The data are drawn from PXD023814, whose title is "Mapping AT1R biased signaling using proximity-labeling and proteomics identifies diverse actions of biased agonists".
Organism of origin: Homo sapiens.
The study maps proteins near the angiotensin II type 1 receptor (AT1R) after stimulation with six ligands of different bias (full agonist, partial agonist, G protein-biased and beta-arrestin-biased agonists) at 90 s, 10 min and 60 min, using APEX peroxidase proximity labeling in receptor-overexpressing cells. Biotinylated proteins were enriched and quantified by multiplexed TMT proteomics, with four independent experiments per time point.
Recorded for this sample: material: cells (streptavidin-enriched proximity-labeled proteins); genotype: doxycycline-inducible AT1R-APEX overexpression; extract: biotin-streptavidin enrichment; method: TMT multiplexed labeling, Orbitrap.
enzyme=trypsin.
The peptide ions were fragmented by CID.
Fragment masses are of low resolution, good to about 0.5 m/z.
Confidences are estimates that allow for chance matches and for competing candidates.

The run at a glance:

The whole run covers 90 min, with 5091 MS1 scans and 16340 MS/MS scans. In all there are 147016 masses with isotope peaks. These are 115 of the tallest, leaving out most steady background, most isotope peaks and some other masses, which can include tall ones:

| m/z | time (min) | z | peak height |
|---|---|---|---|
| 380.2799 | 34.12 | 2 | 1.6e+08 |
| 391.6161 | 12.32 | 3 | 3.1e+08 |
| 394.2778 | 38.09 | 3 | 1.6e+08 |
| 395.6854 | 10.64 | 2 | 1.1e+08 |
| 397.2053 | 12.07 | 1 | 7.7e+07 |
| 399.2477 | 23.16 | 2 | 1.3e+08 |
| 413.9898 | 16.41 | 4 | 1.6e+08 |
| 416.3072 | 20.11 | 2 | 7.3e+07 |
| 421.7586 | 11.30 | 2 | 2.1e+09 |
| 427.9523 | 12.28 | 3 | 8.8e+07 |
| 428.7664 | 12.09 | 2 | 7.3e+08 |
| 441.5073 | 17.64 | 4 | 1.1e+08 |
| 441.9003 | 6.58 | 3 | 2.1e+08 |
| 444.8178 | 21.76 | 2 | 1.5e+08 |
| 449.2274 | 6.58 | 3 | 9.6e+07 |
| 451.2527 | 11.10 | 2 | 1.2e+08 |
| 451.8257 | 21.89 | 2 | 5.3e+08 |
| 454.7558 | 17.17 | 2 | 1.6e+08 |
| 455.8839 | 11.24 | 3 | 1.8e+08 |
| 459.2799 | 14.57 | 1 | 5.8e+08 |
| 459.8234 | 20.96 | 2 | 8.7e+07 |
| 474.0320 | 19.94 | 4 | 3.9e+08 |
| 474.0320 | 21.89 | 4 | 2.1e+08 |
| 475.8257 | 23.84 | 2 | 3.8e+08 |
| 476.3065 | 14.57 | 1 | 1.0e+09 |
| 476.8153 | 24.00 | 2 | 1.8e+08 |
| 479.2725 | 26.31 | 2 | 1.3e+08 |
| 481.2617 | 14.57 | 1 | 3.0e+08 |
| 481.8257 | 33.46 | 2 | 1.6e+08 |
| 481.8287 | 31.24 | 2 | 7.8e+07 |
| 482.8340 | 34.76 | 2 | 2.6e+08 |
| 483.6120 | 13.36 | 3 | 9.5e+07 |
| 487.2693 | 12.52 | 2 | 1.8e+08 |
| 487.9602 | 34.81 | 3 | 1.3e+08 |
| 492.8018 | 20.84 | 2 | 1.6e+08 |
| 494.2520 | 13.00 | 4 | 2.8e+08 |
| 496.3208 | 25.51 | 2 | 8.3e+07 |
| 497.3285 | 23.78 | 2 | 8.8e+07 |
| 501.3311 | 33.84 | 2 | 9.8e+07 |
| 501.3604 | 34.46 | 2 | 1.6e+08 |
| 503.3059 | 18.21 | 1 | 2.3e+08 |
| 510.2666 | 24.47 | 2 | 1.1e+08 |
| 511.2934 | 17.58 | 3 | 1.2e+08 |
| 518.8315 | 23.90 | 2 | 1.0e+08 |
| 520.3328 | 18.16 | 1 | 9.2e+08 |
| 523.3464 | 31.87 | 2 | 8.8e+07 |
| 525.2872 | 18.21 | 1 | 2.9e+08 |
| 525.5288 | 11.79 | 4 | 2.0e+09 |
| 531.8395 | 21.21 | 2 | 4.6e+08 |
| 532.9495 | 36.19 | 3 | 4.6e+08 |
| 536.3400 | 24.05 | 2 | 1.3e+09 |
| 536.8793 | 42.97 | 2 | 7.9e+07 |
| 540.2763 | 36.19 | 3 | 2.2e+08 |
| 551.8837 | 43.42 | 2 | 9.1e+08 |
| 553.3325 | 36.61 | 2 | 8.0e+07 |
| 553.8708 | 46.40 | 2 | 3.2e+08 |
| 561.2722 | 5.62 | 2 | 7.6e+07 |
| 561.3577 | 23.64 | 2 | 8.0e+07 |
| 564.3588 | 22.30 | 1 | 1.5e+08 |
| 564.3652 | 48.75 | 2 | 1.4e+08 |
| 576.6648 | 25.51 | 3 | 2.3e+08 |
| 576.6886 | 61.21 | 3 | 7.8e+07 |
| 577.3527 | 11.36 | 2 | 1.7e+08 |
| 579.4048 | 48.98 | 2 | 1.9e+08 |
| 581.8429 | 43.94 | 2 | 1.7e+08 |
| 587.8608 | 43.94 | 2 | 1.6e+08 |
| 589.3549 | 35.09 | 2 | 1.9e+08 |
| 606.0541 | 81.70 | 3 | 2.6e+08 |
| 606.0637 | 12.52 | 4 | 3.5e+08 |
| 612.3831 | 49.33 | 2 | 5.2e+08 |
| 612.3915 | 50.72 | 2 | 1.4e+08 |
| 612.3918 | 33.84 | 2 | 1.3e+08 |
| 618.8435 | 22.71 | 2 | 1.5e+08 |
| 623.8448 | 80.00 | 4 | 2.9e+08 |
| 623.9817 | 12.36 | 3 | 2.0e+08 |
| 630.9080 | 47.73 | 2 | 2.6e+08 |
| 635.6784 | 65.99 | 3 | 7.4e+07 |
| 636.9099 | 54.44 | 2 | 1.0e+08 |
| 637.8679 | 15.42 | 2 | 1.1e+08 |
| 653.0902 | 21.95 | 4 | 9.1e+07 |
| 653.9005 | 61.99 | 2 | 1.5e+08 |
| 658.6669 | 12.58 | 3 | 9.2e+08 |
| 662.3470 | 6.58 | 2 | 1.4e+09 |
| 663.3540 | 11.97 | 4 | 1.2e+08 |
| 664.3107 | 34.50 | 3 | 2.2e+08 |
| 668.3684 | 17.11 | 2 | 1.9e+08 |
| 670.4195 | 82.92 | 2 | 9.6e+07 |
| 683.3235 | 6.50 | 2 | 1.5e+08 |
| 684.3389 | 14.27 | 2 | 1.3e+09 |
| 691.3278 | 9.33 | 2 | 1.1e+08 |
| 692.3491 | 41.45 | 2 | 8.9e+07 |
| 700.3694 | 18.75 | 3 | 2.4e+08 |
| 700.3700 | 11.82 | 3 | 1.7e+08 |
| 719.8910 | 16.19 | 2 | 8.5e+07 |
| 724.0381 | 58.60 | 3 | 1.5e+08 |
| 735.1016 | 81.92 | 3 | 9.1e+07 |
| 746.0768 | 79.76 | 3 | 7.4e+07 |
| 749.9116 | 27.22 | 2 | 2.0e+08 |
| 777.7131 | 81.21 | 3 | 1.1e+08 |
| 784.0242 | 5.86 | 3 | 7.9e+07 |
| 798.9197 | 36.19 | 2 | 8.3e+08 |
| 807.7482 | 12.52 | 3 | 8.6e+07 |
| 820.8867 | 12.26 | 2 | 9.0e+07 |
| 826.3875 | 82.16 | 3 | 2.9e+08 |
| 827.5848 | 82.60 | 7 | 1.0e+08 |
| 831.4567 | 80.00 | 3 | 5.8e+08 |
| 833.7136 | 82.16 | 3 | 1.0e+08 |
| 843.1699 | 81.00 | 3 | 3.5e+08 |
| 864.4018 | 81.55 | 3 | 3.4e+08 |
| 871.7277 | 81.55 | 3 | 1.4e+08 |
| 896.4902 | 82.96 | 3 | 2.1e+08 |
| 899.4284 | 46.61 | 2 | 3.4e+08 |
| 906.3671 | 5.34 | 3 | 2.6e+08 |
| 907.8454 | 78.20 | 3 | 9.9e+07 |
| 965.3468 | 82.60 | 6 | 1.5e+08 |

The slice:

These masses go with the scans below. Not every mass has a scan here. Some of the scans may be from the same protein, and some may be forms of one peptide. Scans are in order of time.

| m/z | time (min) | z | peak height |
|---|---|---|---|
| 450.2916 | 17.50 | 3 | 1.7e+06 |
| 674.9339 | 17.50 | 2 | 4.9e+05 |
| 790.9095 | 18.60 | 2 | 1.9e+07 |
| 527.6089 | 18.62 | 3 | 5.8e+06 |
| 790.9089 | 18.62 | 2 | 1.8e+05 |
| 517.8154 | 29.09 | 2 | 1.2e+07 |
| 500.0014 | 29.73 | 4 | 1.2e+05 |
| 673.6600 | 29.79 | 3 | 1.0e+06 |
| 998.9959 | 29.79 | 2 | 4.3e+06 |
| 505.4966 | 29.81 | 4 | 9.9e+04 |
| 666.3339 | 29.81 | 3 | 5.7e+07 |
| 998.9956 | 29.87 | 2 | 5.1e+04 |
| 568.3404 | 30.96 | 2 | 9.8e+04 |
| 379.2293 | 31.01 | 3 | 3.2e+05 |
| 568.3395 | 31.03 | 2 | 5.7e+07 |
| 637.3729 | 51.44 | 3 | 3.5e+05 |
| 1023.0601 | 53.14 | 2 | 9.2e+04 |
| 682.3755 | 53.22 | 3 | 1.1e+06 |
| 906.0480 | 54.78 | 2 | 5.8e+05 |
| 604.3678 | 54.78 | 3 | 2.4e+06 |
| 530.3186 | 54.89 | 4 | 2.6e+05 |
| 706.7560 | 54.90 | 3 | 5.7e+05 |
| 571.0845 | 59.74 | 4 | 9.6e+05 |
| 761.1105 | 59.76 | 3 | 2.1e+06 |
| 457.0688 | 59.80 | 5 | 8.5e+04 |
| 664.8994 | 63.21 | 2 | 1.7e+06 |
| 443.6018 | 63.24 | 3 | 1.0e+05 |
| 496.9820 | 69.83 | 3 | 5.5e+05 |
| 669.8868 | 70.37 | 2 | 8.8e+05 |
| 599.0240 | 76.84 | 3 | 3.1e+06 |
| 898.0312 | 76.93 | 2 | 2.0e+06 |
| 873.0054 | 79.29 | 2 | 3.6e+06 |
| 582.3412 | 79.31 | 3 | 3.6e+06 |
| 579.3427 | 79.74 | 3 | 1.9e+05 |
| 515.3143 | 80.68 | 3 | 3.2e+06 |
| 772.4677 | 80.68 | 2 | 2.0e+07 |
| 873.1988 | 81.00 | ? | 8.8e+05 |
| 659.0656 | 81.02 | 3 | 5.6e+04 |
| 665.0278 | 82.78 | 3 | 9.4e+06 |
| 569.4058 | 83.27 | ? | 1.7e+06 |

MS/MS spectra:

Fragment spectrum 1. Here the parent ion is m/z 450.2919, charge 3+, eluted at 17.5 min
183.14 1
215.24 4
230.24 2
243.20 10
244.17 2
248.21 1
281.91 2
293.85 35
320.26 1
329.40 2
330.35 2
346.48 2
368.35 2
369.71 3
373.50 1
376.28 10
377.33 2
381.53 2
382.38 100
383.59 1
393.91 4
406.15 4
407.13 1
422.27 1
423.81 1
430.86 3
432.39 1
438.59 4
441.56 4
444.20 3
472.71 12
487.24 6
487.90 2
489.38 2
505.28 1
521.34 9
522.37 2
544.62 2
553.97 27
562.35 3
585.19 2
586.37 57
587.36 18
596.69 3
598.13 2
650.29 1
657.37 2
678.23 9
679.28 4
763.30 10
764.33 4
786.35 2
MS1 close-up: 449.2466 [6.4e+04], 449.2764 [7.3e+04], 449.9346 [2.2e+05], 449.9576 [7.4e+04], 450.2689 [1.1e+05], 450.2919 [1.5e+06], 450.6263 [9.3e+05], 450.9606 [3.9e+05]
Proposed sequence: LEYK[TMT6plex]PIK[TMT6plex]
Conf.: 99%
Other possibilities: nothing close
Protein: Pyruvate carboxylase, mitochondrial (PC, P11498)
Peak assignments: {"243.20": "b2", "293.85": "y3 2+", "376.28": "y1", "377.33": "y1 isotope", "382.38": "b4 2+", "406.15": "b3", "407.13": "b3 isotope", "430.86": "b5 2+", "472.71": "y4 2+", "487.24": "b6 2+", "553.97": "y5 2+", "586.37": "y3", "587.36": "y3 isotope", "763.30": "b4", "764.33": "b4 isotope"}

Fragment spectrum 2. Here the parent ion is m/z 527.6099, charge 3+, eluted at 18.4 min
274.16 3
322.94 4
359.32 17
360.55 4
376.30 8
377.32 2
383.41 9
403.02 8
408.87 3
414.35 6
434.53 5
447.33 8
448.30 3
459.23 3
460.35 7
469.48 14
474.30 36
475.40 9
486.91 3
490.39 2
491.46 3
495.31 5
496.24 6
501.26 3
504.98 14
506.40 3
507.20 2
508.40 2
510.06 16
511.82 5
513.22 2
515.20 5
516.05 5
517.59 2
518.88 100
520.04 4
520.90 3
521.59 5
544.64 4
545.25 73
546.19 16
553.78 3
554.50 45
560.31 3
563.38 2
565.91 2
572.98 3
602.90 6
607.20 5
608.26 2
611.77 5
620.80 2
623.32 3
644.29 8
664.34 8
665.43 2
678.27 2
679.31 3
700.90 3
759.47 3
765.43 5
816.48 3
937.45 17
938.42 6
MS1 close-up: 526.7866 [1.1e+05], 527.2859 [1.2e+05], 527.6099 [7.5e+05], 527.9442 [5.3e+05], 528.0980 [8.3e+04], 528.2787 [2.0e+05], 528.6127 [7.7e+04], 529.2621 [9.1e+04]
Proposed sequence: [TMT6plex]-AISYTGDVADPSR
Conf.: 99%
Other possibilities: nothing close
Protein: Pyruvate carboxylase, mitochondrial (PC, P11498)
Peak assignments: {"359.32": "y3", "383.41": "b5 2+", "414.35": "b2", "459.23": "y9 2+", "469.48": "b7 2+", "474.30": "y4", "475.40": "y4 isotope", "501.26": "b3", "510.06": "b8-H2O 2+", "518.88": "b8 2+", "545.25": "y5", "546.19": "y5 isotope", "554.50": "b9 2+", "644.29": "y6", "664.34": "b4", "665.43": "b4 isotope", "765.43": "b5", "937.45": "b7", "938.42": "b7 isotope"}

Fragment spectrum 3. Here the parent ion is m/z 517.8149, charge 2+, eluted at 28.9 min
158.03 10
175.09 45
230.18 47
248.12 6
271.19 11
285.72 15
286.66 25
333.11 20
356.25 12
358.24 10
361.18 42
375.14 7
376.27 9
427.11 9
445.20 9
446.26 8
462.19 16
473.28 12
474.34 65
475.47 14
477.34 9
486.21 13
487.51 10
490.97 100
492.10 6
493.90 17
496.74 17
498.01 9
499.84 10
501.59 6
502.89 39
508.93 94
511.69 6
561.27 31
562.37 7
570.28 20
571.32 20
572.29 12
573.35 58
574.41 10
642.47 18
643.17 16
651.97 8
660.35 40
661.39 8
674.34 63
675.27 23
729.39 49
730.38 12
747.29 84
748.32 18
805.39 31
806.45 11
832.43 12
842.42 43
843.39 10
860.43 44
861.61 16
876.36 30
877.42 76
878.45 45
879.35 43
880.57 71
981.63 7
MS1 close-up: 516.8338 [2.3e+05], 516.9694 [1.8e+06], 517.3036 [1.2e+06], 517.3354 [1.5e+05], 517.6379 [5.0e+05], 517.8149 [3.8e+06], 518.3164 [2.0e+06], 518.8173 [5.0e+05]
Proposed sequence: [TMT6plex]-MLVSSLR
Conf.: 99%
Other possibilities: nothing close
Protein: Pyruvate carboxylase, mitochondrial (PC, P11498)
Peak assignments: {"158.03": "y1-NH3", "175.09": "y1", "271.19": "y2-NH3", "333.11": "a1", "358.24": "y3-NH3", "361.18": "b1", "375.14": "y3", "445.20": "y4-NH3", "462.19": "y4", "474.34": "b2", "475.47": "b2 isotope", "508.93": "p-H2O 2+", "561.27": "y5", "562.37": "y5 isotope", "573.35": "b3", "574.41": "b3 isotope", "660.35": "b4", "661.39": "b4 isotope", "674.34": "y6", "675.27": "y6 isotope", "729.39": "b5-H2O", "730.38": "b5-H2O isotope", "747.29": "b5", "748.32": "b5 isotope", "832.43": "a6", "842.42": "b6-H2O", "843.39": "b6-H2O isotope", "860.43": "b6", "861.61": "b6 isotope"}

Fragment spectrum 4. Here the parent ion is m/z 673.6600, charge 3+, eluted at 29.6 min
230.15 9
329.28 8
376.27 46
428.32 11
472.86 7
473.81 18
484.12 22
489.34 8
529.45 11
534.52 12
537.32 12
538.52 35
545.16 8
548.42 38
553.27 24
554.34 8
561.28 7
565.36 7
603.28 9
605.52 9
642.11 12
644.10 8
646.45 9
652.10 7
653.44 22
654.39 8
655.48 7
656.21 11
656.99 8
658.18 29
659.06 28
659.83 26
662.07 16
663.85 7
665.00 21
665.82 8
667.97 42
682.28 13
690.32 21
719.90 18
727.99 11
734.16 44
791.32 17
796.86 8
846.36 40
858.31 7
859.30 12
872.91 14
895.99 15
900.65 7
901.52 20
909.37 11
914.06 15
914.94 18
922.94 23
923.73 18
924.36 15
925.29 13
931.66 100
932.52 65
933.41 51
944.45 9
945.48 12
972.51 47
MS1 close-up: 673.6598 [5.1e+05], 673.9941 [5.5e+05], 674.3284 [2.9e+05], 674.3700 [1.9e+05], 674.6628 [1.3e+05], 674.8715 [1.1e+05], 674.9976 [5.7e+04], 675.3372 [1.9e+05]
Proposed sequence: [TMT6plex]-VVHSYEELEENYTR + a sodium ion in place of a proton (+21.982 Da) (site open)
Conf.: 90%
Other possibilities: nothing close
Protein: Pyruvate carboxylase, mitochondrial (PC, P11498)
Peak assignments: {"329.28": "b1", "428.32": "b2", "472.86": "b6 2+", "473.81": "y7 2+", "537.32": "b7 2+ or a3", "538.52": "y8 2+", "553.27": "y4", "554.34": "y4 isotope", "565.36": "b3", "667.97": "p-H2O 3+", "727.99": "y11 2+", "734.16": "b10 2+", "791.32": "b11 2+", "846.36": "y13 2+", "914.06": "b13-H2O 2+", "922.94": "b13 2+", "944.45": "b6"}

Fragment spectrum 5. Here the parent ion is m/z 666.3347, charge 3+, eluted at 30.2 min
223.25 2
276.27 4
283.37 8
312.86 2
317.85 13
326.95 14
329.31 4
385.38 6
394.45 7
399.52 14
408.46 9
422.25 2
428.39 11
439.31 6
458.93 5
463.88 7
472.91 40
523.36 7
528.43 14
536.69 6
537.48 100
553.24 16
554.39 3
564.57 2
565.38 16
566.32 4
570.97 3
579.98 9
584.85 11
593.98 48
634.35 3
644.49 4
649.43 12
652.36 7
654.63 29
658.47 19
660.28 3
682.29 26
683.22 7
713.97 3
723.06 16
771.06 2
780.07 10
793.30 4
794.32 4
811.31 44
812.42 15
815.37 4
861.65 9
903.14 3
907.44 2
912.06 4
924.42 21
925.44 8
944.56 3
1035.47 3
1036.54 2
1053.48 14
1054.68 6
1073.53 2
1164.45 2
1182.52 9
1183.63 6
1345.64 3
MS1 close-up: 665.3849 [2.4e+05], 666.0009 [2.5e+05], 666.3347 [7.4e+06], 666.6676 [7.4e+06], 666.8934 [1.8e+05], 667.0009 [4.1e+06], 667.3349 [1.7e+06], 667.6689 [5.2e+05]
Compared with scan 4, this peptide measures about 21.98 Da lighter. Recurring here: that scan's b1, b2, b3, b6, b6 2+ and y4. Moved by the same mass, divided by the ion's charge: scan 4's b10 2+ to 723.06, b11 2+ to 780.07, b13 2+ to 912.06.
Proposed sequence: [TMT6plex]-VVHSYEELEENYTR
Conf.: 99%
Other possibilities: nothing close
Protein: Pyruvate carboxylase, mitochondrial (PC, P11498)
Peak assignments: {"276.27": "y2", "283.37": "b3 2+", "317.85": "b4-H2O 2+", "326.95": "b4 2+", "329.31": "b1", "408.46": "b5 2+", "428.39": "b2", "439.31": "y3", "472.91": "b6 2+", "528.43": "b7-H2O 2+", "537.48": "b7 2+", "553.24": "y4", "554.39": "y4 isotope", "565.38": "b3", "566.32": "b3 isotope", "584.85": "b8-H2O 2+", "593.98": "b8 2+", "634.35": "b4-H2O", "649.43": "b9-H2O 2+", "652.36": "b4", "658.47": "b9 2+", "682.29": "y5", "683.22": "y5 isotope", "713.97": "b10-H2O 2+", "723.06": "b10 2+", "771.06": "b11-H2O 2+", "780.07": "b11 2+", "793.30": "y6-H2O", "794.32": "y6-NH3", "811.31": "y6", "812.42": "y6 isotope", "815.37": "b5", "861.65": "b12 2+", "912.06": "b13 2+", "924.42": "y7", "925.44": "y7 isotope", "944.56": "b6", "1035.47": "y8-H2O", "1036.54": "y8-H2O isotope", "1053.48": "y8", "1054.68": "y8 isotope", "1073.53": "b7", "1182.52": "y9", "1183.63": "y9 isotope", "1345.64": "y10"}

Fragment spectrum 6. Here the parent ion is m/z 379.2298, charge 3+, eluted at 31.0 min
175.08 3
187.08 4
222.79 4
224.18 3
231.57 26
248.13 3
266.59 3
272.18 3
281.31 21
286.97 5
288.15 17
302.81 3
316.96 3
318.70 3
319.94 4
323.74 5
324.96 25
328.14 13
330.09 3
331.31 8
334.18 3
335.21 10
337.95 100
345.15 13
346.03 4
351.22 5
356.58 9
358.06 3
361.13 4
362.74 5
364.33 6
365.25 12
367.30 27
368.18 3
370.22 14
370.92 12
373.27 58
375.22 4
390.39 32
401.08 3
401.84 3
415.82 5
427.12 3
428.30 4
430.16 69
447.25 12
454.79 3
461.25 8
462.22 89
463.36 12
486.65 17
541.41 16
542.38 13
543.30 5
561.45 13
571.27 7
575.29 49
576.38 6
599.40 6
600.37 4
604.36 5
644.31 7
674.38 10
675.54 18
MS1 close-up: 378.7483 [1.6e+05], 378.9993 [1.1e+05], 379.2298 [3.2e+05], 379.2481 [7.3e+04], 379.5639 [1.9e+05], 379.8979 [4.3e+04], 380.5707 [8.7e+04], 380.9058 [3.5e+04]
Relative to scan 3, the neutral mass is about 101.05 Da heavier. The peaks in common include scan 3's y1, y3 and y5. Shifted by that mass: scan 3's b2 to 575.29 (b3 here).
Proposed sequence: [TMT6plex]-TMLVSSLR
Conf.: 95%
Other possibilities: nothing close
Protein: Pyruvate carboxylase, mitochondrial (PC, P11498)
Peak assignments: {"175.08": "y1", "231.57": "y4 2+", "281.31": "y5 2+", "288.15": "y2", "331.31": "b1", "337.95": "y6 2+ or b4 2+", "373.27": "p-H2O 3+", "375.22": "y3", "462.22": "y4 or b2", "561.45": "y5", "575.29": "b3", "576.38": "b3 isotope", "674.38": "y6 or b4"}

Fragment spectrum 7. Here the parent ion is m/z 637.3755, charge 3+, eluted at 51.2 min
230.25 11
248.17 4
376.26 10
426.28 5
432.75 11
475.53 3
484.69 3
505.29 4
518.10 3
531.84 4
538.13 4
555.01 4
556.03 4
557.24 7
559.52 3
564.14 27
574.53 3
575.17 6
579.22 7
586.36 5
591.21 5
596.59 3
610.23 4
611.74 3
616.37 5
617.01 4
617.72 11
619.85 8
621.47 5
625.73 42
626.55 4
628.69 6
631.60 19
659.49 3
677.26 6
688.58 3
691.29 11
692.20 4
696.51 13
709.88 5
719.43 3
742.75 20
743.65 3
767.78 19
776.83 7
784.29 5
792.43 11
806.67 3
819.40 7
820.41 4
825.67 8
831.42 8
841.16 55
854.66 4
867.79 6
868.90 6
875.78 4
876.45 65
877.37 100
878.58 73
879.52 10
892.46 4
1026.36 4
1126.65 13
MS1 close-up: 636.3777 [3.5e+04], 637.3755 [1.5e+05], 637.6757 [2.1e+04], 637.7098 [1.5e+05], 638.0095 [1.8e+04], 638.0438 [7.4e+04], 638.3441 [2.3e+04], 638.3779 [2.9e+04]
Proposed sequence: [TMT6plex]-PVMARPPLQWEK[TMT6plex]
Conf.: 99%
Other possibilities: nothing close
Protein: Pleckstrin homology domain-containing family G member 3 (PLEKHG3, A1L390)
Peak assignments: {"376.26": "y1", "426.28": "b2", "432.75": "b6-NH3 2+ or b6-H2O 2+", "505.29": "y2", "557.24": "b3", "564.14": "y7 2+", "631.60": "p-H2O 3+", "677.26": "y9 2+", "691.29": "y3", "692.20": "y3 isotope", "742.75": "y10 2+", "767.78": "b11 2+", "792.43": "y11 2+", "819.40": "y4", "820.41": "y4 isotope", "1126.65": "y7"}

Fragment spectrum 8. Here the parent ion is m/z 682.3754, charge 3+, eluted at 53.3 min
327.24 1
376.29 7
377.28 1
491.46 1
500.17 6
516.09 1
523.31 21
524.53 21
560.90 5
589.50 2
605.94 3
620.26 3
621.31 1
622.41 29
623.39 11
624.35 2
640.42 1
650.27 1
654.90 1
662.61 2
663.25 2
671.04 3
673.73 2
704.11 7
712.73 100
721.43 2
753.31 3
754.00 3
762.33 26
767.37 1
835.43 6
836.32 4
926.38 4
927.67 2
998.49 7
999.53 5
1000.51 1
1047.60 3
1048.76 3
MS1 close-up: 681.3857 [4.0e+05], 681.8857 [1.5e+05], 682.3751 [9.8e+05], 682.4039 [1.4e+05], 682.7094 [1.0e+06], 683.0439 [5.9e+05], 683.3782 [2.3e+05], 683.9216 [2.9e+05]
Proposed sequence: [TMT6plex]-AVGYTNYPDNVVFK[TMT6plex]
Conf.: 99%
Other possibilities: nothing close
Protein: Pyruvate carboxylase, mitochondrial (PC, P11498)
Peak assignments: {"376.29": "y1", "377.28": "y1 isotope", "523.31": "y2", "524.53": "y7 2+", "620.26": "b4", "621.31": "b4 isotope", "622.41": "y3", "623.39": "y3 isotope", "712.73": "b11 2+", "762.33": "b12 2+", "998.49": "b7", "999.53": "b7 isotope", "1047.60": "y7"}

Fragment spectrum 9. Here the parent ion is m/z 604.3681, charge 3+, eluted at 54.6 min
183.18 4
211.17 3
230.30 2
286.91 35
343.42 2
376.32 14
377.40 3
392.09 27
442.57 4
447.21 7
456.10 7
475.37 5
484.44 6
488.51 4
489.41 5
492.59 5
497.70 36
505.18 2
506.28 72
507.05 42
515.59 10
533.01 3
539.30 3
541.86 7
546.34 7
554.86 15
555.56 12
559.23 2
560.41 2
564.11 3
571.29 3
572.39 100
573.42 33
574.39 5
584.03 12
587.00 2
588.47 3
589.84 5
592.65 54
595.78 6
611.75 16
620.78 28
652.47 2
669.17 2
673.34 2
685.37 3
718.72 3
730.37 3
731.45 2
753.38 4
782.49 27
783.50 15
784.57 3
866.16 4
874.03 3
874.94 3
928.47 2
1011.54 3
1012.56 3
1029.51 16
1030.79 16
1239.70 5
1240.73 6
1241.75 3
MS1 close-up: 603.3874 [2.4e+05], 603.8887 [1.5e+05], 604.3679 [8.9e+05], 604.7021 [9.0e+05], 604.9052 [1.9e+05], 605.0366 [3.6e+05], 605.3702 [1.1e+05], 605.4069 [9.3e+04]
Proposed sequence: [TMT6plex]-VMVNGPTTPIPVK[TMT6plex]
Conf.: 99%
Other possibilities: nothing close
Protein: Pyruvate carboxylase, mitochondrial (PC, P11498)
Peak assignments: {"286.91": "y3 2+", "343.42": "y4 2+", "376.32": "y1", "377.40": "y1 isotope", "392.09": "y5 2+", "442.57": "y6 2+", "475.37": "y2", "506.28": "b8-H2O 2+", "515.59": "b8 2+", "554.86": "b9-H2O 2+", "559.23": "b3", "572.39": "y3", "573.42": "y3 isotope", "611.75": "b10-H2O 2+ or b10-NH3 2+", "620.78": "b10 2+", "673.34": "b4", "685.37": "y4", "730.37": "b5", "782.49": "y5", "783.50": "y5 isotope", "928.47": "b7", "1011.54": "b8-H2O", "1029.51": "b8", "1239.70": "b10"}

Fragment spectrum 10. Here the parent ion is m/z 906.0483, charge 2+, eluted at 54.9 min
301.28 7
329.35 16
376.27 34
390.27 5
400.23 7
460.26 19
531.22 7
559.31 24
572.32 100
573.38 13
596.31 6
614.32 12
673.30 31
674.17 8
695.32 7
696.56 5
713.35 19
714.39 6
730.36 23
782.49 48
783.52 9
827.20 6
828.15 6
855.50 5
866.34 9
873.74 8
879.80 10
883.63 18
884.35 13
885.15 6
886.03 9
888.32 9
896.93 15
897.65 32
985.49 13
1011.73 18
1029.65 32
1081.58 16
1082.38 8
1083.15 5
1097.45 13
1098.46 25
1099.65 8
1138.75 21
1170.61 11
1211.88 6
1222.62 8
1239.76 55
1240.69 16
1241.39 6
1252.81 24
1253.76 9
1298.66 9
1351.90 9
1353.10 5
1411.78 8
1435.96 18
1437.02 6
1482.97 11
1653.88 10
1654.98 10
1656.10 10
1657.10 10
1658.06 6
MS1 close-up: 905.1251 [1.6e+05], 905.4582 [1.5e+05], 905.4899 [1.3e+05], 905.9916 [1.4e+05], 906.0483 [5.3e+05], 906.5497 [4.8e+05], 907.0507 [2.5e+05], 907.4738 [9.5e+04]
The same neutral mass as scan 9, at another charge and at about the same time. The peaks in common include scan 9's b3, b4, b5, b8, b10, y1, y3 and y5.
Proposed sequence: [TMT6plex]-VMVNGPTTPIPVK[TMT6plex]
Conf.: 99%
Other possibilities: nothing close
Protein: Pyruvate carboxylase, mitochondrial (PC, P11498)
Peak assignments: {"301.28": "a1", "329.35": "b1", "376.27": "y1", "460.26": "b2", "531.22": "a3", "559.31": "b3", "572.32": "y3", "573.38": "y3 isotope", "673.30": "b4", "674.17": "b4 isotope", "713.35": "b5-NH3", "714.39": "b5-NH3 isotope", "730.36": "b5", "782.49": "y5", "783.52": "y5 isotope", "883.63": "y6", "896.93": "p-H2O 2+", "1011.73": "b8-H2O", "1029.65": "b8", "1081.58": "y8", "1082.38": "y8 isotope", "1138.75": "y9", "1222.62": "b10-NH3", "1239.76": "b10", "1240.69": "b10 isotope", "1252.81": "y10", "1253.76": "y10 isotope", "1351.90": "y11", "1435.96": "b12", "1437.02": "b12 isotope", "1482.97": "y12"}

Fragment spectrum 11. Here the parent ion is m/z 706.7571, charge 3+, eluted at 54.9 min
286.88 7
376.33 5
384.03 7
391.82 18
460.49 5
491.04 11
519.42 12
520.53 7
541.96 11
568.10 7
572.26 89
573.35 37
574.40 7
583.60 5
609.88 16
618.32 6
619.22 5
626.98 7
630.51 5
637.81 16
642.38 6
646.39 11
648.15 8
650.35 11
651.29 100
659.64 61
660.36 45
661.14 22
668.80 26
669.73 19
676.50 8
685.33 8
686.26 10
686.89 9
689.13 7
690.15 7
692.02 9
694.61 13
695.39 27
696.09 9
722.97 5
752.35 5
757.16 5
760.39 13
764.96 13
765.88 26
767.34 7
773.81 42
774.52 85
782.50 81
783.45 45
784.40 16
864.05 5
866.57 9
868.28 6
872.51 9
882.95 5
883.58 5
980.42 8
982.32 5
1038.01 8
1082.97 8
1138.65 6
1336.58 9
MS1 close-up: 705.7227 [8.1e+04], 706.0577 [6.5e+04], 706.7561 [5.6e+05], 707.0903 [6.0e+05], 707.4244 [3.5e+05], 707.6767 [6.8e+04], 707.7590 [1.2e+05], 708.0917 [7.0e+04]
Relative to scan 9, this peptide measures about 307.17 Da heavier. The peaks in common include scan 9's y1, y3, y3 2+, y4, y5 and y5 2+. Moved by the same mass, divided by the ion's charge: that scan's b4 to 980.42 (b7 here), b8 to 1336.58 (b11 here), b8 2+ to 668.80 (b11 2+ here).
Proposed sequence: [TMT6plex]-LGHVMVNGPTTPIPVK[TMT6plex]
Conf.: 99%
Other possibilities: nothing close
Protein: Pyruvate carboxylase, mitochondrial (PC, P11498)
Peak assignments: {"286.88": "y3 2+", "376.33": "y1", "391.82": "y5 2+", "491.04": "b7 2+", "519.42": "b8 2+ or b3-H2O", "572.26": "y3", "573.35": "y3 isotope", "626.98": "y10 2+", "660.36": "b11-H2O 2+ or b11-NH3 2+", "668.80": "b11 2+", "676.50": "y11 2+", "685.33": "y4", "764.96": "b13-H2O 2+", "767.34": "b5", "773.81": "b13 2+", "782.50": "y5", "783.45": "y5 isotope", "866.57": "b6 or y6-NH3", "883.58": "y6", "980.42": "b7", "1138.65": "y9", "1336.58": "b11"}

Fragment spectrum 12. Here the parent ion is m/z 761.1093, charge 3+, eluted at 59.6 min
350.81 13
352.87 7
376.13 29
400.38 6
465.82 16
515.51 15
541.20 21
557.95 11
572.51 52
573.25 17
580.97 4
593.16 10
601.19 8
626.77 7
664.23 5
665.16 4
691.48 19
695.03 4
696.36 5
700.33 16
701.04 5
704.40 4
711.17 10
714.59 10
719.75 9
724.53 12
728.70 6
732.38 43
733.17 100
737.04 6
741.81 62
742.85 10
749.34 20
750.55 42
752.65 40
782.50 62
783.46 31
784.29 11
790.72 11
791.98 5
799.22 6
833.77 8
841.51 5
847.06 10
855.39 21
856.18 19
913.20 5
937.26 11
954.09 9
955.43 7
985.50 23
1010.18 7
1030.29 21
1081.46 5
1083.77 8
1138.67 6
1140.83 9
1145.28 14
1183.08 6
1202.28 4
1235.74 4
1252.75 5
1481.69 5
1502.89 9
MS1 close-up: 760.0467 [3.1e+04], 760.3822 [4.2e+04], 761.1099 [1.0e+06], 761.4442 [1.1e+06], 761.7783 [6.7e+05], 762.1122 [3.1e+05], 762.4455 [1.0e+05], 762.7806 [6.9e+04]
Relative to scan 11, this peptide measures about 163.06 Da heavier. Recurring here: scan 11's y1, y5, y9 and y10 2+. Shifted by that mass, divided by the ion's charge: that scan's b11 2+ to 750.55 (b12 2+ here), b13 2+ to 855.39 (b14 2+ here).
Proposed sequence: [TMT6plex]-YLGHVMVNGPTTPIPVK[TMT6plex]
Conf.: 99%
Other possibilities: nothing close
Protein: Pyruvate carboxylase, mitochondrial (PC, P11498)
Peak assignments: {"350.81": "b4 2+", "376.13": "y1", "400.38": "b5 2+", "465.82": "b6 2+", "515.51": "b7 2+", "541.20": "y8 2+", "572.51": "b8 2+ or y3", "601.19": "b9 2+", "626.77": "y10 2+", "700.33": "b4", "733.17": "y12-H2O 2+", "741.81": "y12 2+", "750.55": "b12 2+", "782.50": "y5", "783.46": "y5 isotope", "855.39": "b14 2+", "1081.46": "y8", "1138.67": "y9", "1235.74": "y10-NH3", "1252.75": "y10", "1481.69": "b12-H2O"}

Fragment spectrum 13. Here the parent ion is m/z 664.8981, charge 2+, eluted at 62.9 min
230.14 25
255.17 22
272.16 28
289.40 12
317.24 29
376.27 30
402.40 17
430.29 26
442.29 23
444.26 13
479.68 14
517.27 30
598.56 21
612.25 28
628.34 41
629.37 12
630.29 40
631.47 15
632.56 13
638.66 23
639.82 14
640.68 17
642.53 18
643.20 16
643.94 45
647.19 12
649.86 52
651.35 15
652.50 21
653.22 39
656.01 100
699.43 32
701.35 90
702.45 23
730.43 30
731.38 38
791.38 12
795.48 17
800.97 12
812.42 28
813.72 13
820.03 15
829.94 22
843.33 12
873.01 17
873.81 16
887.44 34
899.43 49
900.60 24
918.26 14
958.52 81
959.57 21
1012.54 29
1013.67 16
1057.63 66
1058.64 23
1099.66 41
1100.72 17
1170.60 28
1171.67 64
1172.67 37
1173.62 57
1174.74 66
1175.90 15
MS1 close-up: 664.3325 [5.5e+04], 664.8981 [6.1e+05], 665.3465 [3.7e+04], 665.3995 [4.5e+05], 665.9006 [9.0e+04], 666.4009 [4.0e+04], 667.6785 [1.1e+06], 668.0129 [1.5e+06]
Proposed sequence: [TMT6plex]-SLSLAWAVPR
Conf.: 99%
Other possibilities: nothing close
Protein: Ephrin type-B receptor 4 (EPHB4, P54760)
Peak assignments: {"272.16": "y2", "317.24": "b1", "430.29": "b2", "442.29": "y4", "517.27": "b3", "612.25": "b4-H2O", "628.34": "y5", "629.37": "y5 isotope", "630.29": "b4", "631.47": "b4 isotope", "656.01": "p-H2O 2+", "699.43": "y6", "701.35": "b5", "702.45": "b5 isotope", "812.42": "y7", "887.44": "b6", "899.43": "y8", "900.60": "y8 isotope", "958.52": "b7", "959.57": "b7 isotope", "1012.54": "y9", "1013.67": "y9 isotope", "1057.63": "b8", "1058.64": "b8 isotope"}

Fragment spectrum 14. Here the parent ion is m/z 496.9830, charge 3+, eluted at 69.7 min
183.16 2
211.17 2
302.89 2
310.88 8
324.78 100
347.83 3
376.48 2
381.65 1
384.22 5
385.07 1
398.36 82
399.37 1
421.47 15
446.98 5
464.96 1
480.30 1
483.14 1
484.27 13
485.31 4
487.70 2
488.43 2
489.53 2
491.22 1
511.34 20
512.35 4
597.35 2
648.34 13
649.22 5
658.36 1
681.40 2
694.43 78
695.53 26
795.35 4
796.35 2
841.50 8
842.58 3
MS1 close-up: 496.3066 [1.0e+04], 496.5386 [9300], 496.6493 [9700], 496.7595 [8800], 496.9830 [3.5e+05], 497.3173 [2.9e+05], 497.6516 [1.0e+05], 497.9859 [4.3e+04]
Proposed sequence: [TMT6plex]-APLHFPIPVIR
Conf.: 90%
Other possibilities: nothing close
Protein: Autophagy-related protein 2 homolog B (ATG2B, Q96BY7)
Peak assignments: {"324.78": "b4 2+", "347.83": "y6 2+", "398.36": "b5 2+", "421.47": "y7 2+", "446.98": "b6 2+", "484.27": "y4", "485.31": "y4 isotope", "511.34": "b3", "512.35": "b3 isotope", "597.35": "y5", "648.34": "b4", "649.22": "b4 isotope", "694.43": "y6", "695.53": "y6 isotope", "795.35": "b5", "796.35": "b5 isotope", "841.50": "y7", "842.58": "y7 isotope"}

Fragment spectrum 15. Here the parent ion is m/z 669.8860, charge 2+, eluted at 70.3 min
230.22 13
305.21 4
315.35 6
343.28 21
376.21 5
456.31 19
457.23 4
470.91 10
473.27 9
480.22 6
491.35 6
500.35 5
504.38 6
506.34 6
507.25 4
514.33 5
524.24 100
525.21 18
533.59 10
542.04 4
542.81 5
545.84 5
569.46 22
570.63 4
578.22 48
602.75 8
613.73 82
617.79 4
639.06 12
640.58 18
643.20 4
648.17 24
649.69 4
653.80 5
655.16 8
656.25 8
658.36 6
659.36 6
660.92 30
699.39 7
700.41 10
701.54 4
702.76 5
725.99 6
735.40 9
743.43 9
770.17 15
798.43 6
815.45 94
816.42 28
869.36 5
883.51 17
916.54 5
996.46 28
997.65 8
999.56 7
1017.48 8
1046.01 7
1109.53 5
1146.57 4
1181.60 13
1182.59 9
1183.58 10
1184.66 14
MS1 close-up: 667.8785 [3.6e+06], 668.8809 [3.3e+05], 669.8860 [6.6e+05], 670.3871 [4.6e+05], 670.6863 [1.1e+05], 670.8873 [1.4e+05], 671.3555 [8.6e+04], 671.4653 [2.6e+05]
Proposed sequence: [TMT6plex]-LLLMDTTFR
Conf.: 99%
Other possibilities: nothing close
Protein: Pyruvate carboxylase, mitochondrial (PC, P11498)
Peak assignments: {"305.21": "y2-NH3", "315.35": "a1", "343.28": "b1", "456.31": "b2", "457.23": "b2 isotope", "506.34": "y4-H2O", "524.24": "y4", "525.21": "y4 isotope", "569.46": "b3", "570.63": "b3 isotope", "660.92": "p-H2O 2+", "700.41": "b4", "701.54": "b4 isotope", "815.45": "b5", "816.42": "b5 isotope", "883.51": "y7", "916.54": "b6", "996.46": "y8", "997.65": "y8 isotope", "999.56": "b7-H2O", "1017.48": "b7", "1146.57": "b8-H2O"}

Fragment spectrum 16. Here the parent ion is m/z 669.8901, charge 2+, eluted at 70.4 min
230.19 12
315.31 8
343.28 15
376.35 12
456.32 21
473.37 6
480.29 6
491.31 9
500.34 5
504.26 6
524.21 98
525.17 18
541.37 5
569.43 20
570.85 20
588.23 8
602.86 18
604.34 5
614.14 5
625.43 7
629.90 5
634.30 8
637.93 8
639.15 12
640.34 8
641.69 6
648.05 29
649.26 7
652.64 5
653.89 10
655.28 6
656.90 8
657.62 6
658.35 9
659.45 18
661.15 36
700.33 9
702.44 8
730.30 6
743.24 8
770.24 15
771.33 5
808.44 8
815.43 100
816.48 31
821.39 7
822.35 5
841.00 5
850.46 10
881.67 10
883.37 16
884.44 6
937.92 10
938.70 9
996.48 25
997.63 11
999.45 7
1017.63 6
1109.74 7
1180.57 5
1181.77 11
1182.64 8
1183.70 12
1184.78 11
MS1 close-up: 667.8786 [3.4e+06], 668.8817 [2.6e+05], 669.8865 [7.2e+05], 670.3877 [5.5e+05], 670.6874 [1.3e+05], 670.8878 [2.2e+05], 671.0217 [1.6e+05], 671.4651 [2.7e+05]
The same precursor as scan 15 and at about the same time. Recurring here: scan 15's b2, b3, b4, b5, b7, y4, y7 and y8.
Proposed sequence: [TMT6plex]-LLLMDTTFR
Conf.: 90%
Other possibilities: nothing close
Protein: Pyruvate carboxylase, mitochondrial (PC, P11498)
Peak assignments: {"315.31": "a1", "343.28": "b1", "456.32": "b2", "524.21": "y4", "525.17": "y4 isotope", "541.37": "a3", "569.43": "b3", "639.15": "y5", "661.15": "p-H2O 2+", "700.33": "b4", "770.24": "y6", "771.33": "y6 isotope", "815.43": "b5", "816.48": "b5 isotope", "883.37": "y7", "884.44": "y7 isotope", "996.48": "y8", "997.63": "y8 isotope", "999.45": "b7-H2O", "1017.63": "b7"}

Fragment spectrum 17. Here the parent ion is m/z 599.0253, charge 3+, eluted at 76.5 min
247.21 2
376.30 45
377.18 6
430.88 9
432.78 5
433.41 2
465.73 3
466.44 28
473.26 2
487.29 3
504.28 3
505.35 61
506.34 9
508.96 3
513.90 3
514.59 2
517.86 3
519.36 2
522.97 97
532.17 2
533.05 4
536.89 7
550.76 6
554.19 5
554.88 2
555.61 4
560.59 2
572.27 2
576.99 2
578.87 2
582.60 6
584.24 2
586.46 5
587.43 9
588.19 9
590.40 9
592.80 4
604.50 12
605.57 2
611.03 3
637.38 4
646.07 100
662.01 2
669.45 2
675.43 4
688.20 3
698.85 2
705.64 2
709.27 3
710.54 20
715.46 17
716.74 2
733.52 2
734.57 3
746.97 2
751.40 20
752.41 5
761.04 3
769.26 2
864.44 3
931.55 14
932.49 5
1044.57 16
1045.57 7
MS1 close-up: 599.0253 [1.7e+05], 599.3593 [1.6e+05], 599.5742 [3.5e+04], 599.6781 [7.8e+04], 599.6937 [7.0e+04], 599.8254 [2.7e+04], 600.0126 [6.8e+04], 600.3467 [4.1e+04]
Proposed sequence: [TMT6plex]-LAAFGNGALFVEK[TMT6plex]
Conf.: 99%
Other possibilities: nothing close
Protein: Pyruvate carboxylase, mitochondrial (PC, P11498)
Peak assignments: {"376.30": "y1", "377.18": "y1 isotope", "430.88": "b7 2+", "466.44": "b8 2+", "487.29": "y2-H2O", "505.35": "y2", "506.34": "y2 isotope", "522.97": "b9 2+", "586.46": "y3-H2O", "587.43": "y3-NH3 or b10-H2O 2+", "604.50": "y3", "605.57": "y3 isotope", "646.07": "b11 2+", "710.54": "b12 2+", "733.52": "y4-H2O", "751.40": "y4", "752.41": "y4 isotope", "931.55": "b8", "932.49": "b8 isotope", "1044.57": "b9", "1045.57": "b9 isotope"}

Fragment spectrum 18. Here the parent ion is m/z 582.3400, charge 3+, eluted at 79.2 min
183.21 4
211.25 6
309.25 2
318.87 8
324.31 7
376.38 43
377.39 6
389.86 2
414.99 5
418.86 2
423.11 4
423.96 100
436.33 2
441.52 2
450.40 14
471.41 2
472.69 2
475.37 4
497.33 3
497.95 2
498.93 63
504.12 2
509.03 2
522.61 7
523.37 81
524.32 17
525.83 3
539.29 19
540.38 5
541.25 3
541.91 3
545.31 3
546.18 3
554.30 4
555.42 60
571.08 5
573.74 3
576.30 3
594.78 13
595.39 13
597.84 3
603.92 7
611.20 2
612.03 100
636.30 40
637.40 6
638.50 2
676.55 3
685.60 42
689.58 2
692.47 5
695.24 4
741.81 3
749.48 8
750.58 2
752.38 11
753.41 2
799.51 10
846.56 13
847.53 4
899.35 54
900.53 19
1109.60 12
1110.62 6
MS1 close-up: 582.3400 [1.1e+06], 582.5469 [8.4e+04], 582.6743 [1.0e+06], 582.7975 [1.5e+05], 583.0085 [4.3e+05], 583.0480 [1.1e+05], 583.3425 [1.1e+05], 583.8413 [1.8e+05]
Proposed sequence: [TMT6plex]-SNTYGFPIIFK[TMT6plex]
Conf.: 98%
Other possibilities: nothing close
Protein: Pyruvate carboxylase, mitochondrial (PC, P11498)
Peak assignments: {"318.87": "y3 2+", "376.38": "y1", "377.39": "y1 isotope", "423.96": "y5 2+", "450.40": "b6 2+", "497.33": "y6 2+", "498.93": "b7 2+", "523.37": "y2", "524.32": "y2 isotope", "525.83": "y7 2+", "555.42": "b8 2+", "612.03": "b9 2+", "636.30": "y3", "637.40": "y3 isotope", "685.60": "b10 2+", "695.24": "b4", "749.48": "y4", "750.58": "y4 isotope", "752.38": "b5", "753.41": "b5 isotope", "846.56": "y5", "847.53": "y5 isotope", "899.35": "b6", "900.53": "b6 isotope", "1109.60": "b8", "1110.62": "b8 isotope"}

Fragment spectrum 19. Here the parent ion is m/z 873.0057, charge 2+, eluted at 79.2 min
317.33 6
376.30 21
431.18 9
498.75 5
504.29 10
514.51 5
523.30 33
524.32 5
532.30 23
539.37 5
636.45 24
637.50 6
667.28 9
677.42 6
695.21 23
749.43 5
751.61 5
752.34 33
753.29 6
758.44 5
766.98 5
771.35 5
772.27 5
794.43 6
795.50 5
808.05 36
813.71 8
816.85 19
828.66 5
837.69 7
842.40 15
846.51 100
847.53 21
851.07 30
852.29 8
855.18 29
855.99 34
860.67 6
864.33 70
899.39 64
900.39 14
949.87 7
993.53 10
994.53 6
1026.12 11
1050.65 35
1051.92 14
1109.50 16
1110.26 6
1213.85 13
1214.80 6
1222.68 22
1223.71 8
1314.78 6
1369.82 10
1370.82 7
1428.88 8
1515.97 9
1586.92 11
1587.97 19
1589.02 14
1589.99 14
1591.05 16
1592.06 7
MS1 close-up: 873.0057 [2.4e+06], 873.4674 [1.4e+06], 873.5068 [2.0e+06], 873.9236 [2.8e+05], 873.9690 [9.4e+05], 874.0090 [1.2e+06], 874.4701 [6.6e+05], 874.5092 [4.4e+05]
The same neutral mass as scan 18, at another charge and at about the same time. The peaks in common include scan 18's b5, b6, b8, y1, y2, y3, y4 and y5.
Proposed sequence: [TMT6plex]-SNTYGFPIIFK[TMT6plex]
Conf.: 99%
Other possibilities: nothing close
Protein: Pyruvate carboxylase, mitochondrial (PC, P11498)
Peak assignments: {"317.33": "b1", "376.30": "y1", "431.18": "b2", "504.29": "a3", "523.30": "y2", "524.32": "y2 isotope", "532.30": "b3", "636.45": "y3", "637.50": "y3 isotope", "667.28": "a4", "677.42": "b4-H2O", "695.21": "b4", "749.43": "y4", "752.34": "b5", "753.29": "b5 isotope", "846.51": "y5", "847.53": "y5 isotope", "864.33": "p-H2O 2+", "899.39": "b6", "900.39": "b6 isotope", "993.53": "y6", "994.53": "y6 isotope", "1050.65": "y7", "1109.50": "b8", "1213.85": "y8", "1214.80": "y8 isotope", "1222.68": "b9", "1223.71": "b9 isotope", "1314.78": "y9", "1369.82": "b10", "1370.82": "b10 isotope", "1428.88": "y10"}

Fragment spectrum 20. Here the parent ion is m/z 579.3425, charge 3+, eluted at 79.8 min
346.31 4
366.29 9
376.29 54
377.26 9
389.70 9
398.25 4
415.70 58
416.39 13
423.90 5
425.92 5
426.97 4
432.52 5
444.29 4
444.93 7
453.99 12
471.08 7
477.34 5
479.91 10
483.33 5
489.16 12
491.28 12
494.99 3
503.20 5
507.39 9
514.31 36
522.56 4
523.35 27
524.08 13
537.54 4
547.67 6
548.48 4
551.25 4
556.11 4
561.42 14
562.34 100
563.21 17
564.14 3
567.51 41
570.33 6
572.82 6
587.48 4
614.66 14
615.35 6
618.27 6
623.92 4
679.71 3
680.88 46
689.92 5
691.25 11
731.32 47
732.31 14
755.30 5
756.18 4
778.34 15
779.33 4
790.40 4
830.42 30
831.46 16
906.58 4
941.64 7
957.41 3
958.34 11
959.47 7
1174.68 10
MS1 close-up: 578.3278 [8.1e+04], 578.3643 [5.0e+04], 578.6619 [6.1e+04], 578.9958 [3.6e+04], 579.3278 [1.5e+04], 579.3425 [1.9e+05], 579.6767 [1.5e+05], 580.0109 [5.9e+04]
Proposed sequence: [TMT6plex]-FALGLVQSEWK[TMT6plex]
Conf.: 99%
Other possibilities: nothing close
Protein: Protocadherin Fat 3 (FAT3, Q8TDW7)
Peak assignments: {"366.29": "b5 2+", "376.29": "y1", "389.70": "y4 2+", "415.70": "b6 2+", "453.99": "y5 2+", "479.91": "b7 2+", "503.20": "y6 2+", "514.31": "b8-H2O 2+", "523.35": "b8 2+", "561.42": "b3", "562.34": "y2", "563.21": "y2 isotope", "618.27": "b4", "680.88": "b10 2+ or y10 2+", "691.25": "y3", "731.32": "b5", "732.31": "b5 isotope", "778.34": "y4", "779.33": "y4 isotope", "830.42": "b6", "831.46": "b6 isotope", "906.58": "y5", "958.34": "b7", "959.47": "b7 isotope", "1174.68": "b9"}

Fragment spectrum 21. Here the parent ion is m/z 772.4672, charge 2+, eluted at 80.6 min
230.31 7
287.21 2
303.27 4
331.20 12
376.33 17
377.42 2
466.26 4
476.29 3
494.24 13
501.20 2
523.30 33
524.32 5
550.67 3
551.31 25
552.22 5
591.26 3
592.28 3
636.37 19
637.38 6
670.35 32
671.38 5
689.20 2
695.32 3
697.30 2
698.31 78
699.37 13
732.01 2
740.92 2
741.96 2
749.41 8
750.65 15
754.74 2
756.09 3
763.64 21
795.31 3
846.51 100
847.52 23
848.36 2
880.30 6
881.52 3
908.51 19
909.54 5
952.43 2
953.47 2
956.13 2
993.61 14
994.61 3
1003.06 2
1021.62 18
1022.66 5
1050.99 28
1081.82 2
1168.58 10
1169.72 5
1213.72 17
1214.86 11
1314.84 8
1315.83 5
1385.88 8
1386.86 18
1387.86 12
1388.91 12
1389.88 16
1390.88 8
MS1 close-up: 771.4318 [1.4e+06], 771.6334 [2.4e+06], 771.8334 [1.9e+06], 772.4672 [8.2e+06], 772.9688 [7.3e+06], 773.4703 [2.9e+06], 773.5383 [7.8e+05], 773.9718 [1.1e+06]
Against scan 19, the neutral mass is about 201.08 Da lighter. Shared peaks include that scan's y1, y3, y4, y5, y6 and y8. Shifted by that mass: that scan's b3 to 331.20 (b1 here), b4 to 494.24 (b2 here), b5 to 551.31 (b3 here), b6 to 698.31 (b4 here), b8 to 908.51 (b6 here).
Proposed sequence: [TMT6plex]-TYGFPIIFK[TMT6plex]
Conf.: 99%
Other possibilities: nothing close
Protein: Pyruvate carboxylase, mitochondrial (PC, P11498)
Peak assignments: {"303.27": "a1", "331.20": "b1", "376.33": "y1", "377.42": "y1 isotope", "466.26": "a2", "476.29": "b2-H2O", "494.24": "b2", "523.30": "y2 or a3", "551.31": "b3", "552.22": "b3 isotope", "636.37": "y3", "637.38": "y3 isotope", "670.35": "a4", "698.31": "b4", "699.37": "b4 isotope", "749.41": "y4", "763.64": "p-H2O 2+", "795.31": "b5", "846.51": "y5", "847.52": "y5 isotope", "908.51": "b6", "909.54": "b6 isotope", "993.61": "y6", "994.61": "y6 isotope", "1021.62": "b7", "1022.66": "b7 isotope", "1168.58": "b8", "1169.72": "b8 isotope", "1213.72": "y8", "1214.86": "y8 isotope"}

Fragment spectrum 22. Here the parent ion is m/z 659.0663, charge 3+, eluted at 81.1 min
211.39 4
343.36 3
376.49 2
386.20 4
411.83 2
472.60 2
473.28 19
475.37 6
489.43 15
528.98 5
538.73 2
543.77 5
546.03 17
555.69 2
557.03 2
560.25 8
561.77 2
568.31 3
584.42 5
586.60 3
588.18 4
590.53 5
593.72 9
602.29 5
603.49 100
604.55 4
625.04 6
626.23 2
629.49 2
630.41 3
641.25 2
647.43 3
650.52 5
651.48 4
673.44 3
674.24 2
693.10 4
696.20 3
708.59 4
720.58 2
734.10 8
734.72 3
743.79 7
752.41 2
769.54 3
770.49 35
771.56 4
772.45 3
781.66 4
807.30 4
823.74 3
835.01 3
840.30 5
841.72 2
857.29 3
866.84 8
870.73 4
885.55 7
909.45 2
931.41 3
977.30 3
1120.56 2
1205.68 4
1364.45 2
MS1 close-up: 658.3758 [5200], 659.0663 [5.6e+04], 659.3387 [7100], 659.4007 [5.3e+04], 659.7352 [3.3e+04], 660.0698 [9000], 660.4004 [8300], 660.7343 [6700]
Proposed sequence: [TMT6plex]-LWPTLHLDPLSPK[TMT6plex]
Conf.: 99%
Other possibilities: nothing close
Protein: Nephrocystin-3 (NPHP3, Q7Z494)
Peak assignments: {"343.36": "b1", "473.28": "y2", "489.43": "b6 2+", "546.03": "b7 2+", "560.25": "y3", "568.31": "y8 2+", "603.49": "b8 2+", "625.04": "y9 2+", "673.44": "y4", "708.59": "b10 2+", "770.49": "y5", "771.56": "y5 isotope", "840.30": "b5", "885.55": "y6", "1205.68": "b8"}

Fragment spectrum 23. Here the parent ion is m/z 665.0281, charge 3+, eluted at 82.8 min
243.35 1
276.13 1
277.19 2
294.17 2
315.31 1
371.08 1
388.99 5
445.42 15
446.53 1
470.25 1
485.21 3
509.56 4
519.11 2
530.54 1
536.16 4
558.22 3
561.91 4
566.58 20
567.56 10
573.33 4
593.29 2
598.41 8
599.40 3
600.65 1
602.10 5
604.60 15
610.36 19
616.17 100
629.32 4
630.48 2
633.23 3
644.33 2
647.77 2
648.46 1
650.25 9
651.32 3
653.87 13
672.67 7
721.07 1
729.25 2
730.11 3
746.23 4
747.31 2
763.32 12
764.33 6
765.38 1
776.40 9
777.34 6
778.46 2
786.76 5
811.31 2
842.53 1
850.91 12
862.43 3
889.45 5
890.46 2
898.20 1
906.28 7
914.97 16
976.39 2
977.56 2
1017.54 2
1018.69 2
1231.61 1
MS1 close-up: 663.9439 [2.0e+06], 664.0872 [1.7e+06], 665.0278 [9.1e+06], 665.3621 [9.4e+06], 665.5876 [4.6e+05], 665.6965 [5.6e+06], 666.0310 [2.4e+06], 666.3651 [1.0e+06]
Proposed sequence: [TMT6plex]-TNIAFLQNVLNNQQF
Conf.: 99%
Other possibilities: nothing close
Protein: Pyruvate carboxylase, mitochondrial (PC, P11498)
Peak assignments: {"294.17": "y2", "445.42": "b6 2+", "536.16": "y4", "558.22": "b3", "566.58": "b8 2+", "616.17": "b9 2+", "629.32": "b4", "630.48": "b4 isotope", "633.23": "y5-NH3", "650.25": "y5", "651.32": "y5 isotope", "746.23": "y6-NH3", "747.31": "y6-NH3 isotope", "763.32": "y6", "764.33": "y6 isotope", "776.40": "b5", "850.91": "b13 2+", "862.43": "y7", "889.45": "b6", "890.46": "b6 isotope", "914.97": "b14 2+", "976.39": "y8", "1017.54": "b7"}

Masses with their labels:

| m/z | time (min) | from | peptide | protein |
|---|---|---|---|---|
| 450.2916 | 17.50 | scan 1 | LEYK[TMT6plex]PIK[TMT6plex] | PC |
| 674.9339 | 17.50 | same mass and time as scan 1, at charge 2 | LEYK[TMT6plex]PIK[TMT6plex] | PC |
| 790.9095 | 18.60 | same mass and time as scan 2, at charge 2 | [TMT6plex]-AISYTGDVADPSR | PC |
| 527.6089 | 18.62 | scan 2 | [TMT6plex]-AISYTGDVADPSR | PC |
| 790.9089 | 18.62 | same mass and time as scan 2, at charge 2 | [TMT6plex]-AISYTGDVADPSR | PC |
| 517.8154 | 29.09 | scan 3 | [TMT6plex]-MLVSSLR | PC |
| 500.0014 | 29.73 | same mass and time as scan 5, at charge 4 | [TMT6plex]-VVHSYEELEENYTR | PC |
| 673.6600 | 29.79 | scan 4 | [TMT6plex]-VVHSYEELEENYTR + a sodium ion in place of a proton (+21.982 Da) (site open) | PC |
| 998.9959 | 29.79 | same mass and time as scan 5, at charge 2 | [TMT6plex]-VVHSYEELEENYTR | PC |
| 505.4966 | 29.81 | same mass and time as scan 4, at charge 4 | [TMT6plex]-VVHSYEELEENYTR with a sodium ion in place of a proton (+21.982 Da); the site is not settled | PC |
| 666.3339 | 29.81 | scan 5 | [TMT6plex]-VVHSYEELEENYTR | PC |
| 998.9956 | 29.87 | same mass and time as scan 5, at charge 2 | [TMT6plex]-VVHSYEELEENYTR | PC |
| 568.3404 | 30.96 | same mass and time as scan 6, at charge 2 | [TMT6plex]-TMLVSSLR | PC |
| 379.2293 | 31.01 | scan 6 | [TMT6plex]-TMLVSSLR | PC |
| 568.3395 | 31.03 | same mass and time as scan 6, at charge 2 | [TMT6plex]-TMLVSSLR | PC |
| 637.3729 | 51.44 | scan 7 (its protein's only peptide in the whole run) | [TMT6plex]-PVMARPPLQWEK[TMT6plex] | PLEKHG3 (rests on one peptide) |
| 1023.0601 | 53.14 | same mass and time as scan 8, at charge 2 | [TMT6plex]-AVGYTNYPDNVVFK[TMT6plex] | PC |
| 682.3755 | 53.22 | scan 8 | [TMT6plex]-AVGYTNYPDNVVFK[TMT6plex] | PC |
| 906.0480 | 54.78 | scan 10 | [TMT6plex]-VMVNGPTTPIPVK[TMT6plex] | PC |
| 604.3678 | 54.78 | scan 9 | [TMT6plex]-VMVNGPTTPIPVK[TMT6plex] | PC |
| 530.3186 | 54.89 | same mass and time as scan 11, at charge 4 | [TMT6plex]-LGHVMVNGPTTPIPVK[TMT6plex] | PC |
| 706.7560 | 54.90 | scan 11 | [TMT6plex]-LGHVMVNGPTTPIPVK[TMT6plex] | PC |
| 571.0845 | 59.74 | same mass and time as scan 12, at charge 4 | [TMT6plex]-YLGHVMVNGPTTPIPVK[TMT6plex] | PC |
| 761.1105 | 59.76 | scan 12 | [TMT6plex]-YLGHVMVNGPTTPIPVK[TMT6plex] | PC |
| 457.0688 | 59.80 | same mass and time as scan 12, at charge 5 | [TMT6plex]-YLGHVMVNGPTTPIPVK[TMT6plex] | PC |
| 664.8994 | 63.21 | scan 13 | [TMT6plex]-SLSLAWAVPR | EPHB4 |
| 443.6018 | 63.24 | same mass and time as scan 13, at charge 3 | [TMT6plex]-SLSLAWAVPR | EPHB4 |
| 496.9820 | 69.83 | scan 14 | [TMT6plex]-APLHFPIPVIR | ATG2B |
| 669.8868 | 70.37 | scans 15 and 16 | [TMT6plex]-LLLMDTTFR | PC |
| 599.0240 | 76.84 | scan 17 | [TMT6plex]-LAAFGNGALFVEK[TMT6plex] | PC |
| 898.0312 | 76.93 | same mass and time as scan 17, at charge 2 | [TMT6plex]-LAAFGNGALFVEK[TMT6plex] | PC |
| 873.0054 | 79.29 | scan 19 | [TMT6plex]-SNTYGFPIIFK[TMT6plex] | PC |
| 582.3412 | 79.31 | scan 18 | [TMT6plex]-SNTYGFPIIFK[TMT6plex] | PC |
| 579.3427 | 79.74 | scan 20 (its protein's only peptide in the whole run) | [TMT6plex]-FALGLVQSEWK[TMT6plex] | FAT3 (rests on one peptide) |
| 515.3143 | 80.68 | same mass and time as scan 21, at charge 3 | [TMT6plex]-TYGFPIIFK[TMT6plex] | PC |
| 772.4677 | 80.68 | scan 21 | [TMT6plex]-TYGFPIIFK[TMT6plex] | PC |
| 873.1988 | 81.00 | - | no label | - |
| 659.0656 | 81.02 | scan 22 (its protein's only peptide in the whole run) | [TMT6plex]-LWPTLHLDPLSPK[TMT6plex] | NPHP3 (rests on one peptide) |
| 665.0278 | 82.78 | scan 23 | [TMT6plex]-TNIAFLQNVLNNQQF | PC |
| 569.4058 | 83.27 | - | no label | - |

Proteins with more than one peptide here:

- Scans 1, 2, 3, 4, 5, 6, 8, 9, 10, 11, 12, 15, 16, 17, 18, 19, 21 and 23: 14 peptides of Pyruvate carboxylase, mitochondrial (PC, P11498). These scans cover residues 32-38, 184-194, 206-219, 225-237, 457-471, 503-519, 563-571, 648-661, 703-715 and 753-760 of its 1178 residues.